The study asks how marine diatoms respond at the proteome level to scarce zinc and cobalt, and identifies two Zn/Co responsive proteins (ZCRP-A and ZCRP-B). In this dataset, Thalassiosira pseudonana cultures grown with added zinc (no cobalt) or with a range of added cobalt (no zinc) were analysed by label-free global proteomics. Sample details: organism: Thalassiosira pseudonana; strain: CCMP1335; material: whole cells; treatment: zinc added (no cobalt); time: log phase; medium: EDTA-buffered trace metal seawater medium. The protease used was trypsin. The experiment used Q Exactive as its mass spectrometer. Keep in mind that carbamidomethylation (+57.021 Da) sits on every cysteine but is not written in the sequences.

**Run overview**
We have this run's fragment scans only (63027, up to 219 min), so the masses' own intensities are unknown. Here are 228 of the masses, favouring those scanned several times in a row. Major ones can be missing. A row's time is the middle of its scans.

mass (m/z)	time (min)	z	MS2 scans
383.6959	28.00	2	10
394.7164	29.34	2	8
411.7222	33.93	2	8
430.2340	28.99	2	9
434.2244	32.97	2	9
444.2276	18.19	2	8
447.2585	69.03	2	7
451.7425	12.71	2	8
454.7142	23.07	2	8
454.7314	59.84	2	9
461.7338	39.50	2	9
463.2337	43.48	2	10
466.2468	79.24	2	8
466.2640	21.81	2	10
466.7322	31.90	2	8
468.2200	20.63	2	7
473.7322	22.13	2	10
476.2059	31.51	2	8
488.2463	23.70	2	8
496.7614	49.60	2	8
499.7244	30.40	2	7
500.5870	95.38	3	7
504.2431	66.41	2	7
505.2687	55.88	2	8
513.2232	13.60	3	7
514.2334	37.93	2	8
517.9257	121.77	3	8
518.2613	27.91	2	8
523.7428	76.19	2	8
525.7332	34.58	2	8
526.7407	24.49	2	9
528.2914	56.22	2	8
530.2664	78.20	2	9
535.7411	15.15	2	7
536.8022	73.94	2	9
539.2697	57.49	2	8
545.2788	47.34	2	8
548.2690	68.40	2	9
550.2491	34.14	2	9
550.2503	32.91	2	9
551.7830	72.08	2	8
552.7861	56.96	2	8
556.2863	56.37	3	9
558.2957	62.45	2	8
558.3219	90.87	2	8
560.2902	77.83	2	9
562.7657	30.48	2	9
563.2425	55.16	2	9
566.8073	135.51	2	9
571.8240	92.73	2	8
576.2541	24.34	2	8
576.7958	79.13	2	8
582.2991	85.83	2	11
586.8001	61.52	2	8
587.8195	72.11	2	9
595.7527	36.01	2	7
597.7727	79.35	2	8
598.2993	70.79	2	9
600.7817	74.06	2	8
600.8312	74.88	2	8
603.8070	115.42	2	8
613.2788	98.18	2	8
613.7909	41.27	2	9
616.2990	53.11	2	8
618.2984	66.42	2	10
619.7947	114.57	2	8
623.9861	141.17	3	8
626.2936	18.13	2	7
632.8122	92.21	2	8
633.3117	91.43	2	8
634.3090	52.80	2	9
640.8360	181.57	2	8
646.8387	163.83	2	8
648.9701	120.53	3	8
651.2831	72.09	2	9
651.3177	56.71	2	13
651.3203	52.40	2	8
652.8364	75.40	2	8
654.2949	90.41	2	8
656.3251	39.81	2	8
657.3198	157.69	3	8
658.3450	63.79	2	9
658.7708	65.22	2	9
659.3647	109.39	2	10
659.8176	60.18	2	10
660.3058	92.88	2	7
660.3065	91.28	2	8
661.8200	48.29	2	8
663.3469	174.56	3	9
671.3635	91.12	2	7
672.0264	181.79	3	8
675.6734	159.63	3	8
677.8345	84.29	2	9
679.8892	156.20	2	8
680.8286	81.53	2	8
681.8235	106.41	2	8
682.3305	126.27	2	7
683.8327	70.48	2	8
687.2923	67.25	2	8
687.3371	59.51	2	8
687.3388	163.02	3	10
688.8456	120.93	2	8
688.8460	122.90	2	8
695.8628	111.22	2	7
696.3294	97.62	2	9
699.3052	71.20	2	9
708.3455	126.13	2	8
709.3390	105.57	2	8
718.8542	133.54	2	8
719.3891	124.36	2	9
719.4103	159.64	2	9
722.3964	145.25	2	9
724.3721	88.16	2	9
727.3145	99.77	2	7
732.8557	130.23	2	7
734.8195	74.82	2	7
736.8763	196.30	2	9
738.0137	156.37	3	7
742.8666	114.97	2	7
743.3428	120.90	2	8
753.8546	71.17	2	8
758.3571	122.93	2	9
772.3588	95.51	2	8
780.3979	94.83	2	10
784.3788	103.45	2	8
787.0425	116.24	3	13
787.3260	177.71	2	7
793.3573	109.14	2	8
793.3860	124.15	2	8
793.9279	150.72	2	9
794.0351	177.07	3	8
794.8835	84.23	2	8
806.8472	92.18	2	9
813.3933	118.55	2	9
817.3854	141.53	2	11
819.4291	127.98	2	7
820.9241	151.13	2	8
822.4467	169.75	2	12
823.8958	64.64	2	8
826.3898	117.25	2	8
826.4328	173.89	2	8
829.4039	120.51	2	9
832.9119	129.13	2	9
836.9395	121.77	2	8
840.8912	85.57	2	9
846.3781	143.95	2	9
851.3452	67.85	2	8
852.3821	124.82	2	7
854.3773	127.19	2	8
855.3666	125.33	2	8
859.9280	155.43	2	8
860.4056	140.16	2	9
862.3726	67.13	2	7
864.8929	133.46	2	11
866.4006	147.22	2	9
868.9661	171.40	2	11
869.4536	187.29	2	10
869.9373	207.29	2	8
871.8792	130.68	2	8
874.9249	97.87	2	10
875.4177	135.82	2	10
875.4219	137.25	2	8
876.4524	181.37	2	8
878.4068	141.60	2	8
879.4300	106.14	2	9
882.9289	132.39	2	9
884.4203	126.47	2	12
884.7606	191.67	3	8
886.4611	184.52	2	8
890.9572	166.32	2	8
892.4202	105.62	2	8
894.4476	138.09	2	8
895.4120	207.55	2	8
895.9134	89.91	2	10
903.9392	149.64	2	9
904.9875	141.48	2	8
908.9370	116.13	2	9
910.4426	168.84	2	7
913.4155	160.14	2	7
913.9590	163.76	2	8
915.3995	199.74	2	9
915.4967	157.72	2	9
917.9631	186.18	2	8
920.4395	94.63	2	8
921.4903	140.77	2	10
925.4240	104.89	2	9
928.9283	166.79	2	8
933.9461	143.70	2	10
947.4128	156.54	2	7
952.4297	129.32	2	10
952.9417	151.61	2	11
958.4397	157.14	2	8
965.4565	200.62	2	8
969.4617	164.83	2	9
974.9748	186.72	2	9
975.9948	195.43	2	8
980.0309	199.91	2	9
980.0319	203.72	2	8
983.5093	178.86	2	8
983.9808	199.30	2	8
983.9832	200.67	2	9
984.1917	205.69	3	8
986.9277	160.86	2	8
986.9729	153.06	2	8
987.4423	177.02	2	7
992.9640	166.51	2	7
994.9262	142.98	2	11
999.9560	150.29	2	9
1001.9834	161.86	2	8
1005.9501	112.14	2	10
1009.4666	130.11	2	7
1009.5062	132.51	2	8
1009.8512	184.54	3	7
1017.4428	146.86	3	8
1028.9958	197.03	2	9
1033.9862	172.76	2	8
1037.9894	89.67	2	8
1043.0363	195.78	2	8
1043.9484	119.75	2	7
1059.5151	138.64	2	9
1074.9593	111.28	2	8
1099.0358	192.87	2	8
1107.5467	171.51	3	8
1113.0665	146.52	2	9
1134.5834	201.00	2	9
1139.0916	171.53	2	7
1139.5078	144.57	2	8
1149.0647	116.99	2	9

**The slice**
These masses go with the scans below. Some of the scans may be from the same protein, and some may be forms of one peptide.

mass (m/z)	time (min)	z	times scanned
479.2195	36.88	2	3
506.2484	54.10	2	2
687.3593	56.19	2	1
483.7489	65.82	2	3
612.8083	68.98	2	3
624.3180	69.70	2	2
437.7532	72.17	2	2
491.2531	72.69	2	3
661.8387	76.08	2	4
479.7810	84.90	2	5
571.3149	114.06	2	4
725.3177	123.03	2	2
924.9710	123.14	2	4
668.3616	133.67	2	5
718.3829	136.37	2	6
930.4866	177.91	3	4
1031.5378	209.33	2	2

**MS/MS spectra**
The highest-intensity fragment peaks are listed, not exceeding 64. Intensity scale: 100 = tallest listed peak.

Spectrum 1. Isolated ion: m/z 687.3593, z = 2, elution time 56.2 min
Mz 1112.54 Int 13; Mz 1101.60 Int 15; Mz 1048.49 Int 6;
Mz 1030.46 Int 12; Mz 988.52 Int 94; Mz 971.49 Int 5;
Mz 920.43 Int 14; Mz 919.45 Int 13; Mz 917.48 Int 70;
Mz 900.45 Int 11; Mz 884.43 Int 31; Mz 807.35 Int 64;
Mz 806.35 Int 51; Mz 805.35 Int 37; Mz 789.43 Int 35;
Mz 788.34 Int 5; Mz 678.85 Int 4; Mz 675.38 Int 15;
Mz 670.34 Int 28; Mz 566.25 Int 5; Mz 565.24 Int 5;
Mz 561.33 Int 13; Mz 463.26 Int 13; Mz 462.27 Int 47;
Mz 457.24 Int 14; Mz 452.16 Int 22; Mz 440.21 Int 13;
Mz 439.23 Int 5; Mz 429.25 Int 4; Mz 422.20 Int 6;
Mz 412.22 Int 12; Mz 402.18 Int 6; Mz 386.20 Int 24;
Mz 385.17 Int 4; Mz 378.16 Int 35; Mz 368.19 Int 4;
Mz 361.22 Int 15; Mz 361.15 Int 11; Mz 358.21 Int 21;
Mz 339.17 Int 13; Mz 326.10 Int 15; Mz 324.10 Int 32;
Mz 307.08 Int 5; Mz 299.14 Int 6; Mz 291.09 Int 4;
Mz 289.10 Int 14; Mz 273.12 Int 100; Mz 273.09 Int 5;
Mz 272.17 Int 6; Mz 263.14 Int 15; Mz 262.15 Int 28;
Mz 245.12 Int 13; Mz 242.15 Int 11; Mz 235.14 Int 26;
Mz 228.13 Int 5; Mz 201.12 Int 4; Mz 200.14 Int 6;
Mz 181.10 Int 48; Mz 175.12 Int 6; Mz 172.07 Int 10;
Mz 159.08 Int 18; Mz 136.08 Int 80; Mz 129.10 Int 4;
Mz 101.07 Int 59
Explained peaks: 101.07 [Q immonium] | 159.08 [b2] | 172.07 [internal GN] | 175.12 [y1] | 200.14 [internal NL-CO] | 201.12 [internal VT] | 228.13 [internal NL] | 245.12 [a3] | 262.15 [y2] | 273.12 [b3] | 358.21 [a4] | 361.22 [y3] | 368.19 [b4-H2O] | 386.20 [b4] | 429.25 [a5] | 439.23 [b5-H2O] | 440.21 [b5-NH3] | 457.24 [b5] | 462.27 [y4] | 561.33 [y5] | 675.38 [y6] | 678.85 [parent-NH3++] | 789.43 [y7] | 900.45 [y8-NH3] | 917.48 [y8] | 971.49 [y9-NH3] | 988.52 [y9] | 1101.60 [y10]
Possible peptides: {"TGNLAQNNVTVSR": "99%"}

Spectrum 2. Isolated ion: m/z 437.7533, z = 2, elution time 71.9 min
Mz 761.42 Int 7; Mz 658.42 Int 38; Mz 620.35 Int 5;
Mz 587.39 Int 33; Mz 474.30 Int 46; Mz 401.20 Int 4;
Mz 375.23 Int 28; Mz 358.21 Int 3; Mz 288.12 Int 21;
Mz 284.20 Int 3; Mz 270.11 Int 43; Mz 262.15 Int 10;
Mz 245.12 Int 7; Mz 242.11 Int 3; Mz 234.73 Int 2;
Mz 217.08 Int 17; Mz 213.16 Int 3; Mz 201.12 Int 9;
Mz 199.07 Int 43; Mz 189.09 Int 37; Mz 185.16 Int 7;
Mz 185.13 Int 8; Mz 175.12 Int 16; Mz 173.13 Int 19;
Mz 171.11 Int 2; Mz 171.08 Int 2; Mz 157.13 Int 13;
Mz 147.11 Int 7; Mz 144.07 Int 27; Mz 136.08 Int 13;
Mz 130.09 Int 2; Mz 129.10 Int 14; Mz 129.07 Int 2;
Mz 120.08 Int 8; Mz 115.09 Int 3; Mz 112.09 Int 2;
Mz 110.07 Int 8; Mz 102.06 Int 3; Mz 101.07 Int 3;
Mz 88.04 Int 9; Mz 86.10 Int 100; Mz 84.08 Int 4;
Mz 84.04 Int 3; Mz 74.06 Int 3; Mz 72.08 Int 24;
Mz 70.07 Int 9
Explained peaks: 72.08 [V immonium] | 74.06 [T immonium] | 86.10 [L/I immonium] | 88.04 [a1] | 112.09 [R-NH3 immonium] | 157.13 [internal AL-CO] | 173.13 [internal LS-CO] | 175.12 [y1] | 185.13 [internal AL] | 185.16 [internal LV-CO] | 189.09 [a2] | 199.07 [b2-H2O] | 201.12 [internal LS] | 213.16 [internal LV] | 217.08 [b2] | 245.12 [y2-NH3] | 262.15 [y2] | 270.11 [b3-H2O] | 284.20 [internal ALV] | 288.12 [b3] | 358.21 [y3-NH3] | 375.23 [y3] | 401.20 [b4] | 474.30 [y4] | 587.39 [y5] | 658.42 [y6]
Possible peptides: {"DTALVLSR": "99%"}

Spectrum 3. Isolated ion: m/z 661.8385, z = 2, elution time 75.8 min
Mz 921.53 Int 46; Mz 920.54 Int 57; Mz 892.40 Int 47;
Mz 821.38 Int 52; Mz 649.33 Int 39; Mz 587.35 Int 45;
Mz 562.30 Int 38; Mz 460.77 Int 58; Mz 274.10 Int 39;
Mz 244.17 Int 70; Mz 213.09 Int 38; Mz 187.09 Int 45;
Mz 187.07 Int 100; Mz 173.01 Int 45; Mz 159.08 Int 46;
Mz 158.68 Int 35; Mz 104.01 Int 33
Explained peaks: 159.08 [a2] | 187.07 [b2] | 274.10 [b3] | 460.77 [y8++] | 562.30 [internal PHVVE] | 587.35 [y5] | 920.54 [y8]
Possible peptides: {"DASEPHVVEAIR": "90%"}

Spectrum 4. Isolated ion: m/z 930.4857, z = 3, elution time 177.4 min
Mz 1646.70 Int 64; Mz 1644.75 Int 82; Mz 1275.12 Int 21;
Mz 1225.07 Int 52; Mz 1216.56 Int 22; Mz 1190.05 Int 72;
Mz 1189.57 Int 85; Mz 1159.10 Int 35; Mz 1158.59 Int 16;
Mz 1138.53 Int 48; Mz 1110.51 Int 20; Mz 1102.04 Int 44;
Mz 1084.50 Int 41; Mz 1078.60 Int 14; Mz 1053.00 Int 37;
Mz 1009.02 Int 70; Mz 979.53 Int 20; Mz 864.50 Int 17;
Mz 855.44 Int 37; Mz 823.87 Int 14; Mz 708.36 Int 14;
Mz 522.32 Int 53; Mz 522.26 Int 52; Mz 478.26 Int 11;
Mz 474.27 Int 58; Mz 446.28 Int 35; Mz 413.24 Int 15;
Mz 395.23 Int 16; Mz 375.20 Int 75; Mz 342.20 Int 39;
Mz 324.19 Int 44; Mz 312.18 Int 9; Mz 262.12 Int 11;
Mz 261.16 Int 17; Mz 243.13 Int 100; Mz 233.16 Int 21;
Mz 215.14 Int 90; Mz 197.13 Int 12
Explained peaks: 233.16 [a2] | 261.16 [b2] | 312.18 [y2] | 375.20 [b3] | 413.24 [internal DVVV] | 446.28 [a4] | 474.27 [b4] | 522.32 [y4] | 864.50 [y7] | 979.53 [y8] | 1009.02 [y18++] | 1078.60 [y9] | 1102.04 [y20++] | 1158.59 [y21++] | 1159.10 [y21++ isotope]
Possible peptides: {"IFNVIGEPVDEQGDVVVDQTLPIHR": "90%"}

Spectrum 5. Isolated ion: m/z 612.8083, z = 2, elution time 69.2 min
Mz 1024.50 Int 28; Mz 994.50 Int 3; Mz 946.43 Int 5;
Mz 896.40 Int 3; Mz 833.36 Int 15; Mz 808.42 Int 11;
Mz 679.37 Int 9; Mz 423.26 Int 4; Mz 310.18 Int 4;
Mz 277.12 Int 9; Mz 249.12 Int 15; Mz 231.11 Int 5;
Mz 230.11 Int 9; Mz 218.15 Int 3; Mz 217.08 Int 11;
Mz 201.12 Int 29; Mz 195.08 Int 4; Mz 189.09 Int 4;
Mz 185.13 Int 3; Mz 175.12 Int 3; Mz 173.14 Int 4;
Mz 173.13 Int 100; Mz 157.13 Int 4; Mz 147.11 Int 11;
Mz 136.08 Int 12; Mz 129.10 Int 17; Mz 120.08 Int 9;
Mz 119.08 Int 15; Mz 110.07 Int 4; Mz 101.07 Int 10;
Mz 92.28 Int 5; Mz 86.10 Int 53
Explained peaks: 86.10 [L/I immonium] | 129.10 [y1-H2O] | 136.08 [Y immonium] | 147.11 [y1] | 157.13 [internal AL-CO] | 173.13 [a2] | 185.13 [internal AL] | 189.09 [internal SE-CO] | 201.12 [b2] | 217.08 [internal SE] | 310.18 [y2] | 423.26 [y3] | 679.37 [y7] | 808.42 [y8] | 1024.50 [y10]
Possible peptides: {"TVSEEGAGALYK": "99%"}

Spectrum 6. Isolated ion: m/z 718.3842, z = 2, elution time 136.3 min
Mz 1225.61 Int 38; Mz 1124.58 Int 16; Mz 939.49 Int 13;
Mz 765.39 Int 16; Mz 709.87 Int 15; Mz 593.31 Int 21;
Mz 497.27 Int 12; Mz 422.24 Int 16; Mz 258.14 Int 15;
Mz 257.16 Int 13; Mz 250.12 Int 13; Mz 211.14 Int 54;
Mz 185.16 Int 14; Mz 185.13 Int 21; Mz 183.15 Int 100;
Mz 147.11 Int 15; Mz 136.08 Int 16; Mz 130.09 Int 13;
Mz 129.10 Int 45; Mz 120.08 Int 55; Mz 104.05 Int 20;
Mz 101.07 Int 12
Explained peaks: 101.07 [Q immonium] | 104.05 [M immonium] | 120.08 [F immonium] | 129.10 [y1-H2O] | 130.09 [y1-NH3] | 147.11 [y1] | 183.15 [a2] | 211.14 [b2] | 257.16 [y2-H2O] | 258.14 [y2-NH3] | 422.24 [y3] | 497.27 [b5] | 709.87 [parent-NH3++] | 939.49 [y8] | 1124.58 [y10]
Possible peptides: {"PLTGQSVSMIFQK": "90%"}

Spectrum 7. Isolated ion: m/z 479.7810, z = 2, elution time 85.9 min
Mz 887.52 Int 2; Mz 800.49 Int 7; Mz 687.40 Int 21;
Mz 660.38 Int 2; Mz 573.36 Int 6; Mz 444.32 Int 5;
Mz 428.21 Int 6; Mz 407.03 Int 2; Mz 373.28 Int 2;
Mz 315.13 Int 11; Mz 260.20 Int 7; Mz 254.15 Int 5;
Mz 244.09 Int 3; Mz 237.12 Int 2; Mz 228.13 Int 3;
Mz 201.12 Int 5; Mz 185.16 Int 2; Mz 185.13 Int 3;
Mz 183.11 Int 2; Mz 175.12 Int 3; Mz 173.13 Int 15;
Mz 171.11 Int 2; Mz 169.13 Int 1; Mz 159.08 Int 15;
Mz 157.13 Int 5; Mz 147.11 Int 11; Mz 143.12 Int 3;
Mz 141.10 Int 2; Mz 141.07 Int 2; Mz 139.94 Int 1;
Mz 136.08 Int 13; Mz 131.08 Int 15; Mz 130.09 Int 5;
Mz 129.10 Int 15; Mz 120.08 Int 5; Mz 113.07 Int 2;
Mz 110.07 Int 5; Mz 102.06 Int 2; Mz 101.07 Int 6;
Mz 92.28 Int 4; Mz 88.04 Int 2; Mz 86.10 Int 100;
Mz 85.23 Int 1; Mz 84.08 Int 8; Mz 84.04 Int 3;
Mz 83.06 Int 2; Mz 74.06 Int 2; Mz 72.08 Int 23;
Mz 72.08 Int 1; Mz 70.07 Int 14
Explained peaks: 84.04 [E-H2O immonium] | 84.08 [K-NH3 immonium] | 86.10 [L/I immonium] | 102.06 [E immonium] | 129.10 [y1-H2O] | 130.09 [y1-NH3] | 131.08 [a2] | 141.07 [b2-H2O] | 147.11 [y1] | 157.13 [internal AI-CO] | 159.08 [b2] | 173.13 [internal SI-CO] | 183.11 [internal SI-H2O] | 185.13 [internal AI] | 201.12 [internal SI] | 228.13 [internal IN] | 244.09 [internal NE] | 254.15 [b3-H2O] | 260.20 [y2] | 315.13 [internal NEA] | 373.28 [y3] | 428.21 [internal INEA] | 444.32 [y4] | 573.36 [y5] | 687.40 [y6] | 800.49 [y7] | 887.52 [y8]
Possible peptides: {"ASINEAILK": "99%"}

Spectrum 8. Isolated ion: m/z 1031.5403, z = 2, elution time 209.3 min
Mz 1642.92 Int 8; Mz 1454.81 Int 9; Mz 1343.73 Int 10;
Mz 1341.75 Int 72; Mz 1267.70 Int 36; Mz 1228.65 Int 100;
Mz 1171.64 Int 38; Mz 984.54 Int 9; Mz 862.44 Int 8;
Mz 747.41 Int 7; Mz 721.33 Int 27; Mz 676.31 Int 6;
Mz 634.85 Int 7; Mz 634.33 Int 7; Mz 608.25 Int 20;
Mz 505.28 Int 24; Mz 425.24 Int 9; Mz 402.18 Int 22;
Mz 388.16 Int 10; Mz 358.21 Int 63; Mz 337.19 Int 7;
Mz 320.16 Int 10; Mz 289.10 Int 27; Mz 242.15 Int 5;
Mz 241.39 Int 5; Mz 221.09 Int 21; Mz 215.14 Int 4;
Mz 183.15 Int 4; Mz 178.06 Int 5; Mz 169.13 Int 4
Explained peaks: 221.09 [b2] | 242.15 [internal QI] | 289.10 [internal CQ] | 320.16 [b3] | 358.21 [y4] | 388.16 [internal VCQ] | 402.18 [internal CQI] | 425.24 [internal PVLD] | 505.28 [y5] | 608.25 [b5] | 634.33 [y6] | 721.33 [b6] | 747.41 [y7] | 862.44 [y8] | 1171.64 [y11] | 1228.65 [y12] | 1341.75 [y13] | 1454.81 [y14]
Possible peptides: {"GYVCQIIGPVLDIEFPGGK": "99%"}

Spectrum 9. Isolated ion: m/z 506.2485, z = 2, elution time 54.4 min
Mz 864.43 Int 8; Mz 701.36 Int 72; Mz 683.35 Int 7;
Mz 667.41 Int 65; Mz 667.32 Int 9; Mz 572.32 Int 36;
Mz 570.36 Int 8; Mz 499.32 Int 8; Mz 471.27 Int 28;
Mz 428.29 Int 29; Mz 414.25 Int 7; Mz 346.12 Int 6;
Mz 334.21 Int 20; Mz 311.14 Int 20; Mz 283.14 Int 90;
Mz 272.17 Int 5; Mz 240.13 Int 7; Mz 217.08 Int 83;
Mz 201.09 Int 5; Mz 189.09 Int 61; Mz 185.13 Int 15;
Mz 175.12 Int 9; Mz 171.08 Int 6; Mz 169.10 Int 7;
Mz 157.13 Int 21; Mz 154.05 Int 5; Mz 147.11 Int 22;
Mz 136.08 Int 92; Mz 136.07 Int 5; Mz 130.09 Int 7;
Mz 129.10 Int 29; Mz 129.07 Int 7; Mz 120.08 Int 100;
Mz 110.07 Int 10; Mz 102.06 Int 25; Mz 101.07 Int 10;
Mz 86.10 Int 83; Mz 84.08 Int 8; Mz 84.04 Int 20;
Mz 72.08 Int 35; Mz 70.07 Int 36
Explained peaks: 70.07 [P immonium] | 84.04 [E-H2O immonium] | 101.07 [internal GA-CO] | 102.06 [E immonium] | 120.08 [F immonium] | 129.07 [internal GA] | 136.08 [Y immonium] | 169.10 [internal AP] | 175.12 [y1] | 240.13 [internal AAP] | 272.17 [y2] | 283.14 [a2] | 311.14 [b2] | 414.25 [y4] | 471.27 [y5] | 572.32 [y6] | 683.35 [y7-H2O] | 701.36 [y7]
Possible peptides: {"FYETGAAPR": "99%"}

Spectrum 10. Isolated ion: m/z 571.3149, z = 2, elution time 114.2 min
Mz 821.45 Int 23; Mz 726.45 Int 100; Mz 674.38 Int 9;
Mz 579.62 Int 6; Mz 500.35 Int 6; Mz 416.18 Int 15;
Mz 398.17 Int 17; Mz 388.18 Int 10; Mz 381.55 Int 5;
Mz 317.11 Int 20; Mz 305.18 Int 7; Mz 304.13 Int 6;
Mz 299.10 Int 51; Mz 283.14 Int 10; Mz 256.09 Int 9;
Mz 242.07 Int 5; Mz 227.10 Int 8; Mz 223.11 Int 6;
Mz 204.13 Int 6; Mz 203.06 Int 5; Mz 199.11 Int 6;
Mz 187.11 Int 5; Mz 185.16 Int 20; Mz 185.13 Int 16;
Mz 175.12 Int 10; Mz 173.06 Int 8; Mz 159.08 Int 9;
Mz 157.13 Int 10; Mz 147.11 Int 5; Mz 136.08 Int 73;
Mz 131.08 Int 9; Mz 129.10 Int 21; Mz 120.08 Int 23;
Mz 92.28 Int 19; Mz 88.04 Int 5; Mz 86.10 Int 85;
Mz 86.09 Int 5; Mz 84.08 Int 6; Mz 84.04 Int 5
Explained peaks: 84.04 [E-H2O immonium] | 86.10 [L/I immonium] | 88.04 [a1] | 173.06 [b2] | 175.12 [y1] | 199.11 [internal PE-CO] | 227.10 [internal PE] | 242.07 [b3-H2O] | 299.10 [b4-H2O] | 317.11 [b4] | 388.18 [a5] | 398.17 [b5-H2O] | 416.18 [b5] | 500.35 [y4] | 726.45 [y6]
Possible peptides: {"DGSGVPEILVR": "99%"}

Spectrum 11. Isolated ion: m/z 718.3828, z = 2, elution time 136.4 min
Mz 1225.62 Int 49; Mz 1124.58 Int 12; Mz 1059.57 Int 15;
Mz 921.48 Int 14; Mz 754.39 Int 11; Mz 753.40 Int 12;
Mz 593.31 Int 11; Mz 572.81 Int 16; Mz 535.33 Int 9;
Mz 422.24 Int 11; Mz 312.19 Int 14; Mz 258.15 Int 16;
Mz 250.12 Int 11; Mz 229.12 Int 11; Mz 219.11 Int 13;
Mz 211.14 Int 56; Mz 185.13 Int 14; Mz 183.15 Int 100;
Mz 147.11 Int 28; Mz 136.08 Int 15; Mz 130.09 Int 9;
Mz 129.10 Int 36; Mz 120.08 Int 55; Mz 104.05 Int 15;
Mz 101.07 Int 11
The same precursor as scan 6 and at about the same time. The peaks in common include scan 6's b2, y1, y3 and y10.
Explained peaks: 101.07 [Q immonium] | 104.05 [M immonium] | 120.08 [F immonium] | 129.10 [y1-H2O] | 130.09 [y1-NH3] | 147.11 [y1] | 183.15 [a2] | 211.14 [b2] | 258.15 [y2-NH3] | 312.19 [b3] | 422.24 [y3] | 535.33 [y4] | 753.40 [y6] | 921.48 [y8-H2O] | 1124.58 [y10] | 1225.62 [y11]
Possible peptides: {"PLTGQSVSMIFQK": "99%"}

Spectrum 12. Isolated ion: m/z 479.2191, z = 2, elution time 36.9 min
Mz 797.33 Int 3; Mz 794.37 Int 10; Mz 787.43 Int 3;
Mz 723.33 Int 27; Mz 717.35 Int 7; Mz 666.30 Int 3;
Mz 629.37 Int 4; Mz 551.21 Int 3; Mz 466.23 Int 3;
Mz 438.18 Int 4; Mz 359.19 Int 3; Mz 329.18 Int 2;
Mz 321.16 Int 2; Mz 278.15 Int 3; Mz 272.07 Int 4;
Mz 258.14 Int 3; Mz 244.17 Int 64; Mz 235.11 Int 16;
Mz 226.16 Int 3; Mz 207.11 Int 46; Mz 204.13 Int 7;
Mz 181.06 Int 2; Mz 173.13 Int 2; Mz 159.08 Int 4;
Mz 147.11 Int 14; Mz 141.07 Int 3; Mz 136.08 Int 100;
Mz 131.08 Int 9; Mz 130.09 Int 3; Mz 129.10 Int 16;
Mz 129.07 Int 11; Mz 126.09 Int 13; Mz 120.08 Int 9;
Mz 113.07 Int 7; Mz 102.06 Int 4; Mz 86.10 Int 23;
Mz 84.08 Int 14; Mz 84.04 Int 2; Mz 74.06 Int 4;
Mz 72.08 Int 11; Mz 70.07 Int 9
Explained peaks: 70.07 [P immonium] | 84.08 [K-NH3 immonium] | 129.07 [internal AG] | 129.10 [y1-H2O] | 130.09 [y1-NH3] | 136.08 [Y immonium] | 147.11 [y1] | 207.11 [a2] | 226.16 [y2-H2O] | 235.11 [b2] | 244.17 [y2] | 359.19 [y3] | 666.30 [y6] | 723.33 [y7] | 794.37 [y8]
Possible peptides: {"YAGGYSDPK": "99%"}

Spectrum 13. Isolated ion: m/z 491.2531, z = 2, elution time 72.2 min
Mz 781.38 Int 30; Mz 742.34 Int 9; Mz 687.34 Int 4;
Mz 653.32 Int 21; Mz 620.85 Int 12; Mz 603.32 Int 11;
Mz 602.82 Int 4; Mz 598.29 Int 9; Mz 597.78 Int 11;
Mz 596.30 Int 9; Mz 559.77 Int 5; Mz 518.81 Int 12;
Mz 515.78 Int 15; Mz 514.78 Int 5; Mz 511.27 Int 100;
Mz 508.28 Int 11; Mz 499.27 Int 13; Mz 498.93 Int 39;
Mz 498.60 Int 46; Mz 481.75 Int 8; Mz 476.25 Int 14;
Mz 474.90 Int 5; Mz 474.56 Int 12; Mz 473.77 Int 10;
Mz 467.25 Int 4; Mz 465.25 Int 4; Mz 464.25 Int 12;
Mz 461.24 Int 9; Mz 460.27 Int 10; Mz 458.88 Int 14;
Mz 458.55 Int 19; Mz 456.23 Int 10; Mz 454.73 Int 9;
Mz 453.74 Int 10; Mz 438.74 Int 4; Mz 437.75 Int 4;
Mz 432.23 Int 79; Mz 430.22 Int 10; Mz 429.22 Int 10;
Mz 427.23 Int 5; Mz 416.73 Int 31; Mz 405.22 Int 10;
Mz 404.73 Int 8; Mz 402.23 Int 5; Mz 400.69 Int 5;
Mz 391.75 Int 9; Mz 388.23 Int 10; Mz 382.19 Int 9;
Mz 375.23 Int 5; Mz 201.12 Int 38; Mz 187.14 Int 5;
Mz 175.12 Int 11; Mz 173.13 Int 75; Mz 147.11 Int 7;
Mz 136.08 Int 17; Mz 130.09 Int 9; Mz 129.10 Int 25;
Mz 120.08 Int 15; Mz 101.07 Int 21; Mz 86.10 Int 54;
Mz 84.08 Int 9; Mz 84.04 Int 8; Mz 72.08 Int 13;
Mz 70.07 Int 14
Explained peaks: 84.04 [Q-NH3 immonium] | 86.10 [L/I immonium] | 101.07 [Q immonium] | 136.08 [Y immonium] | 173.13 [a2] | 175.12 [y1] | 201.12 [b2] | 375.23 [y3] | 382.19 [y6-H2O++] | 405.22 [internal IQY] | 653.32 [y5] | 781.38 [y6]
Possible peptides: {"SIQYDSLR": "90%"}

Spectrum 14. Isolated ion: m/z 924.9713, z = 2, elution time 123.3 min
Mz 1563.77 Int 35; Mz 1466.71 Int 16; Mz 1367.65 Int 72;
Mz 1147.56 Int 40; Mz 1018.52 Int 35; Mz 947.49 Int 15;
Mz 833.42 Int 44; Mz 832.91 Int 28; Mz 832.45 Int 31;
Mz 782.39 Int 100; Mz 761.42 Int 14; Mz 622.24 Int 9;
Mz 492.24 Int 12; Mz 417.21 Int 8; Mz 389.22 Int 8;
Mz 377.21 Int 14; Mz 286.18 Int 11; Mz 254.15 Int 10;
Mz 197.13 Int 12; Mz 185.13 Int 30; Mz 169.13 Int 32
Explained peaks: 169.13 [internal PV-CO] | 185.13 [b2] | 197.13 [internal PV] | 254.15 [internal PVG] | 286.18 [b3] | 377.21 [y3] | 417.21 [internal PVGY] | 492.24 [y4] | 761.42 [y7] | 782.39 [y15++] | 832.45 [y8] | 832.91 [y16++] | 947.49 [y9] | 1018.52 [y10] | 1147.56 [y11] | 1367.65 [y13] | 1466.71 [y14] | 1563.77 [y15]
Possible peptides: {"IATPVGYEADAGVLDTTR": "99%"}

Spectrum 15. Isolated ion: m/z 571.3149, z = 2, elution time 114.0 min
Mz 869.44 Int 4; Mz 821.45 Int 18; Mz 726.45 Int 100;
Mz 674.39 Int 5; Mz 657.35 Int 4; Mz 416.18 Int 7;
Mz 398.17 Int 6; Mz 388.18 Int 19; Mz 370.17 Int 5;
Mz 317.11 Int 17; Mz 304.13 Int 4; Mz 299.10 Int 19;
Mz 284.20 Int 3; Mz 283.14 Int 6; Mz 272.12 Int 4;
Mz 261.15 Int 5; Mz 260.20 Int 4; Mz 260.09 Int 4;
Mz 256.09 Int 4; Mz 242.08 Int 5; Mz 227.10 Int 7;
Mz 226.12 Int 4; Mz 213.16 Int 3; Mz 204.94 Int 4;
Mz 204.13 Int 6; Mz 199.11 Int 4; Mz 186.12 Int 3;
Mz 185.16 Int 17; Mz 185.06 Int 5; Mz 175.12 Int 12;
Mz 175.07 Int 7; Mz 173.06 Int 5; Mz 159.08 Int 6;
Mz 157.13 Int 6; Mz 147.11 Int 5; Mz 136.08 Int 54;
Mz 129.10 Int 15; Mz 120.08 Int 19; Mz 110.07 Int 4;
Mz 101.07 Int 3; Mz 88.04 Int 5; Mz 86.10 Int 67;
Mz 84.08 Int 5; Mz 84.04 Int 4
The same precursor as scan 10 and at about the same time. The peaks in common include that scan's b2, b4, b5, y1 and y6.
Explained peaks: 84.04 [E-H2O immonium] | 86.10 [L/I immonium] | 88.04 [a1] | 173.06 [b2] | 175.12 [y1] | 185.16 [internal LV-CO] | 199.11 [internal PE-CO] | 213.16 [internal LV] | 227.10 [internal PE] | 242.08 [b3-H2O] | 260.09 [b3] | 299.10 [b4-H2O] | 317.11 [b4] | 388.18 [a5] | 398.17 [b5-H2O] | 416.18 [b5] | 726.45 [y6]
Possible peptides: {"DGSGVPEILVR": "99%"}

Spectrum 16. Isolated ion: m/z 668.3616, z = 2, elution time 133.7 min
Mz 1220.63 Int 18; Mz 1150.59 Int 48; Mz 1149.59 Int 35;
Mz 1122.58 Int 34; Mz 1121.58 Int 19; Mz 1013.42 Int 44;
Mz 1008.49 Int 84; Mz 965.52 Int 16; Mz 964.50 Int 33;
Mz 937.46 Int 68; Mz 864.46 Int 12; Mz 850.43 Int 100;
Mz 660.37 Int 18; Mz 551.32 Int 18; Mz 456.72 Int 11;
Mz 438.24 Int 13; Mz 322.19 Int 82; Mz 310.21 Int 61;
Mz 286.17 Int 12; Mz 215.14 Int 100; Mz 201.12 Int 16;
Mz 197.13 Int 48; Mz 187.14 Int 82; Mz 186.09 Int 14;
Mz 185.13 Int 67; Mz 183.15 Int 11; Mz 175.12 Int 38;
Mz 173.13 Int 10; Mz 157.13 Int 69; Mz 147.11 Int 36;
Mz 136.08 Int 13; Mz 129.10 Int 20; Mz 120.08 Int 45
Explained peaks: 120.08 [F immonium] | 129.10 [y1-H2O] | 147.11 [y1] | 157.13 [internal IA-CO] | 185.13 [internal IA] | 187.14 [a2] | 197.13 [b2-H2O] | 215.14 [b2] | 286.17 [internal TIA] | 310.21 [b3-H2O] | 438.24 [y4] | 551.32 [y5] | 850.43 [y8] | 937.46 [y9] | 1008.49 [y10] | 1121.58 [y11]
Possible peptides: {"LTIASPSDLGFSK": "99%"}

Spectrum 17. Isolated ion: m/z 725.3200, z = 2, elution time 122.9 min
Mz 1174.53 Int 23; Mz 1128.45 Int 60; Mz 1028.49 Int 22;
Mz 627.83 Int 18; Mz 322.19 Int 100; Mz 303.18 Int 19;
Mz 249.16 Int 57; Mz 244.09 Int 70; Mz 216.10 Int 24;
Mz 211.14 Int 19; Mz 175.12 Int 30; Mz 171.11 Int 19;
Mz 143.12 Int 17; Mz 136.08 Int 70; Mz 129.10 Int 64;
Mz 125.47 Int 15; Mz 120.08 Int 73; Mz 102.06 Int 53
Explained peaks: none made
Possible peptides: unknown

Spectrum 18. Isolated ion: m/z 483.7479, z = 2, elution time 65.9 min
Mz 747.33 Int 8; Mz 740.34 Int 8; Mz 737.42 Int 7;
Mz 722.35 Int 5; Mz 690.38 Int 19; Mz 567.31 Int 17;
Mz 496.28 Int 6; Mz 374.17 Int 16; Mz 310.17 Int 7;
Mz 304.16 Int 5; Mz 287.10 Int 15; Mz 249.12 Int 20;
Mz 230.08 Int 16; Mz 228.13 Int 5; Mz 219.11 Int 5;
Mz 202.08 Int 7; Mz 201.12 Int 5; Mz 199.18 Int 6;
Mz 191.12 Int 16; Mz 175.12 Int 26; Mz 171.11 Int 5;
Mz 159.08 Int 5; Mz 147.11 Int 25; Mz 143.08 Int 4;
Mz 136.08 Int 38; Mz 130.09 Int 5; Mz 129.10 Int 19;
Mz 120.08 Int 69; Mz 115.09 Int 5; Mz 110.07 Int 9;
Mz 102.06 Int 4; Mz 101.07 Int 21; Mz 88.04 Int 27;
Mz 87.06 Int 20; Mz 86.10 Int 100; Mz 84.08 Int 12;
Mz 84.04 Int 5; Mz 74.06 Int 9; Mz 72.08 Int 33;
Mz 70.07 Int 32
Explained peaks: 72.08 [V immonium] | 84.08 [K-NH3 immonium] | 86.10 [L/I immonium] | 87.06 [a1] | 88.04 [D immonium] | 129.10 [y1-H2O] | 130.09 [y1-NH3] | 136.08 [Y immonium] | 147.11 [y1] | 159.08 [internal AS] | 171.11 [internal GI] | 202.08 [a2] | 230.08 [b2] | 287.10 [b3] | 310.17 [y2] | 496.28 [y4] | 567.31 [y5] | 737.42 [y7]
Possible peptides: {"NDGIASVYK": "99%"}

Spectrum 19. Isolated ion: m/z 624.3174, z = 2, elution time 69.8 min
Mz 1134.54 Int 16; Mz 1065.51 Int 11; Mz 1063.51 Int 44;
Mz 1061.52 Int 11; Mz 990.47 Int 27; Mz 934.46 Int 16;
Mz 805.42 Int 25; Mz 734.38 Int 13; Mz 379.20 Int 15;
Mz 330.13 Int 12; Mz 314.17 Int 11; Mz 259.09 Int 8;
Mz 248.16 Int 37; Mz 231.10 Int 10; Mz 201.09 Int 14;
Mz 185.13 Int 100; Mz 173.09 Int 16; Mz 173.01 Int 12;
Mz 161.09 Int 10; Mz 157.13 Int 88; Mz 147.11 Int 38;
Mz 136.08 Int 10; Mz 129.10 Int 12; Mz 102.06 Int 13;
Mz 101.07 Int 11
Explained peaks: 101.07 [Q immonium] | 102.06 [E immonium] | 129.10 [y1-H2O] | 147.11 [y1] | 157.13 [a2] | 173.09 [internal AE-CO] | 185.13 [b2] | 201.09 [internal AE] | 231.10 [internal EE-CO] | 248.16 [y2] | 259.09 [internal EE] | 314.17 [b3] | 330.13 [internal AEE] | 379.20 [y3] | 734.38 [y6] | 805.42 [y7] | 934.46 [y8] | 1063.51 [y9] | 1134.54 [y10]
Possible peptides: {"IAEEANQIMTK": "99%"}

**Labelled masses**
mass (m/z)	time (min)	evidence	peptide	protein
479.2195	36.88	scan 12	YAGGYSDPK	phosphatidyl-N-methylethanolamine N-methyltransferase (B5YMK1)
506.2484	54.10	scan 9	FYETGAAPR	Nucleolar protein 56 (B8BS21)
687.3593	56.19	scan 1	TGNLAQNNVTVSR	RL22
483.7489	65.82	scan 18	NDGIASVYK	Oxoglutarate/malate translocator (B8C9Q9)
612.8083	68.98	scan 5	TVSEEGAGALYK	Oxoglutarate/malate translocator (B8C9Q9)
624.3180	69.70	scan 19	IAEEANQIMTK	SSD domain-containing protein (B8BTM9)
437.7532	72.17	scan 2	DTALVLSR	ornithine carbamoyltransferase (B8BT16)
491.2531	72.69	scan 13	SIQYDSLR	SSD domain-containing protein (B8BTM9)
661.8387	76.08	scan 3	DASEPHVVEAIR	RL10
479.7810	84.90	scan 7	ASINEAILK	phosphatidyl-N-methylethanolamine N-methyltransferase (B5YMK1)
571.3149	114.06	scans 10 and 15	DGSGVPEILVR	phosphatidyl-N-methylethanolamine N-methyltransferase (B5YMK1)
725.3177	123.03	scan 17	unknown	-
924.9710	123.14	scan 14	IATPVGYEADAGVLDTTR	ornithine carbamoyltransferase (B8BT16)
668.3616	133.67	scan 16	LTIASPSDLGFSK	RL22
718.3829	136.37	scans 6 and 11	PLTGQSVSMIFQK	ornithine carbamoyltransferase (B8BT16)
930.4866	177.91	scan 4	IFNVIGEPVDEQGDVVVDQTLPIHR	atpB
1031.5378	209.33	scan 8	GYVCQIIGPVLDIEFPGGK	atpB

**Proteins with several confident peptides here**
- Scans 1 and 16: 2 peptides of Large ribosomal subunit protein eL22 (RL22, B8C5H1, Thalassiosira pseudonana). These scans cover residues 46-58 and 63-75 of its 122 residues.
- Scans 2, 6, 11 and 14: 3 peptides of ornithine carbamoyltransferase (THAPSDRAFT_997, B8BT16, Thalassiosira pseudonana). These scans cover residues 82-94, 132-139 and 223-240 of its 352 residues.
- Scans 4 and 8: 2 peptides of ATP synthase subunit beta, chloroplastic (atpB, A0T0R6, Thalassiosira pseudonana). These scans cover residues 8-26 and 93-117 of its 474 residues.
- Scans 5 and 18: 2 peptides of Oxoglutarate/malate translocator (THAPSDRAFT_26366, B8C9Q9, Thalassiosira pseudonana). These scans cover residues 63-71 and 161-172 of its 311 residues.
- Scans 7, 10, 12 and 15: 3 peptides of phosphatidyl-N-methylethanolamine N-methyltransferase (THAPS_6817, B5YMK1, Thalassiosira pseudonana). These scans cover residues 109-117, 141-149 and 270-280 of its 526 residues.
- Scans 13 and 19: 2 peptides of SSD domain-containing protein (THAPSDRAFT_21161, B8BTM9, Thalassiosira pseudonana). These scans cover residues 169-176 and 920-930 of its 1118 residues.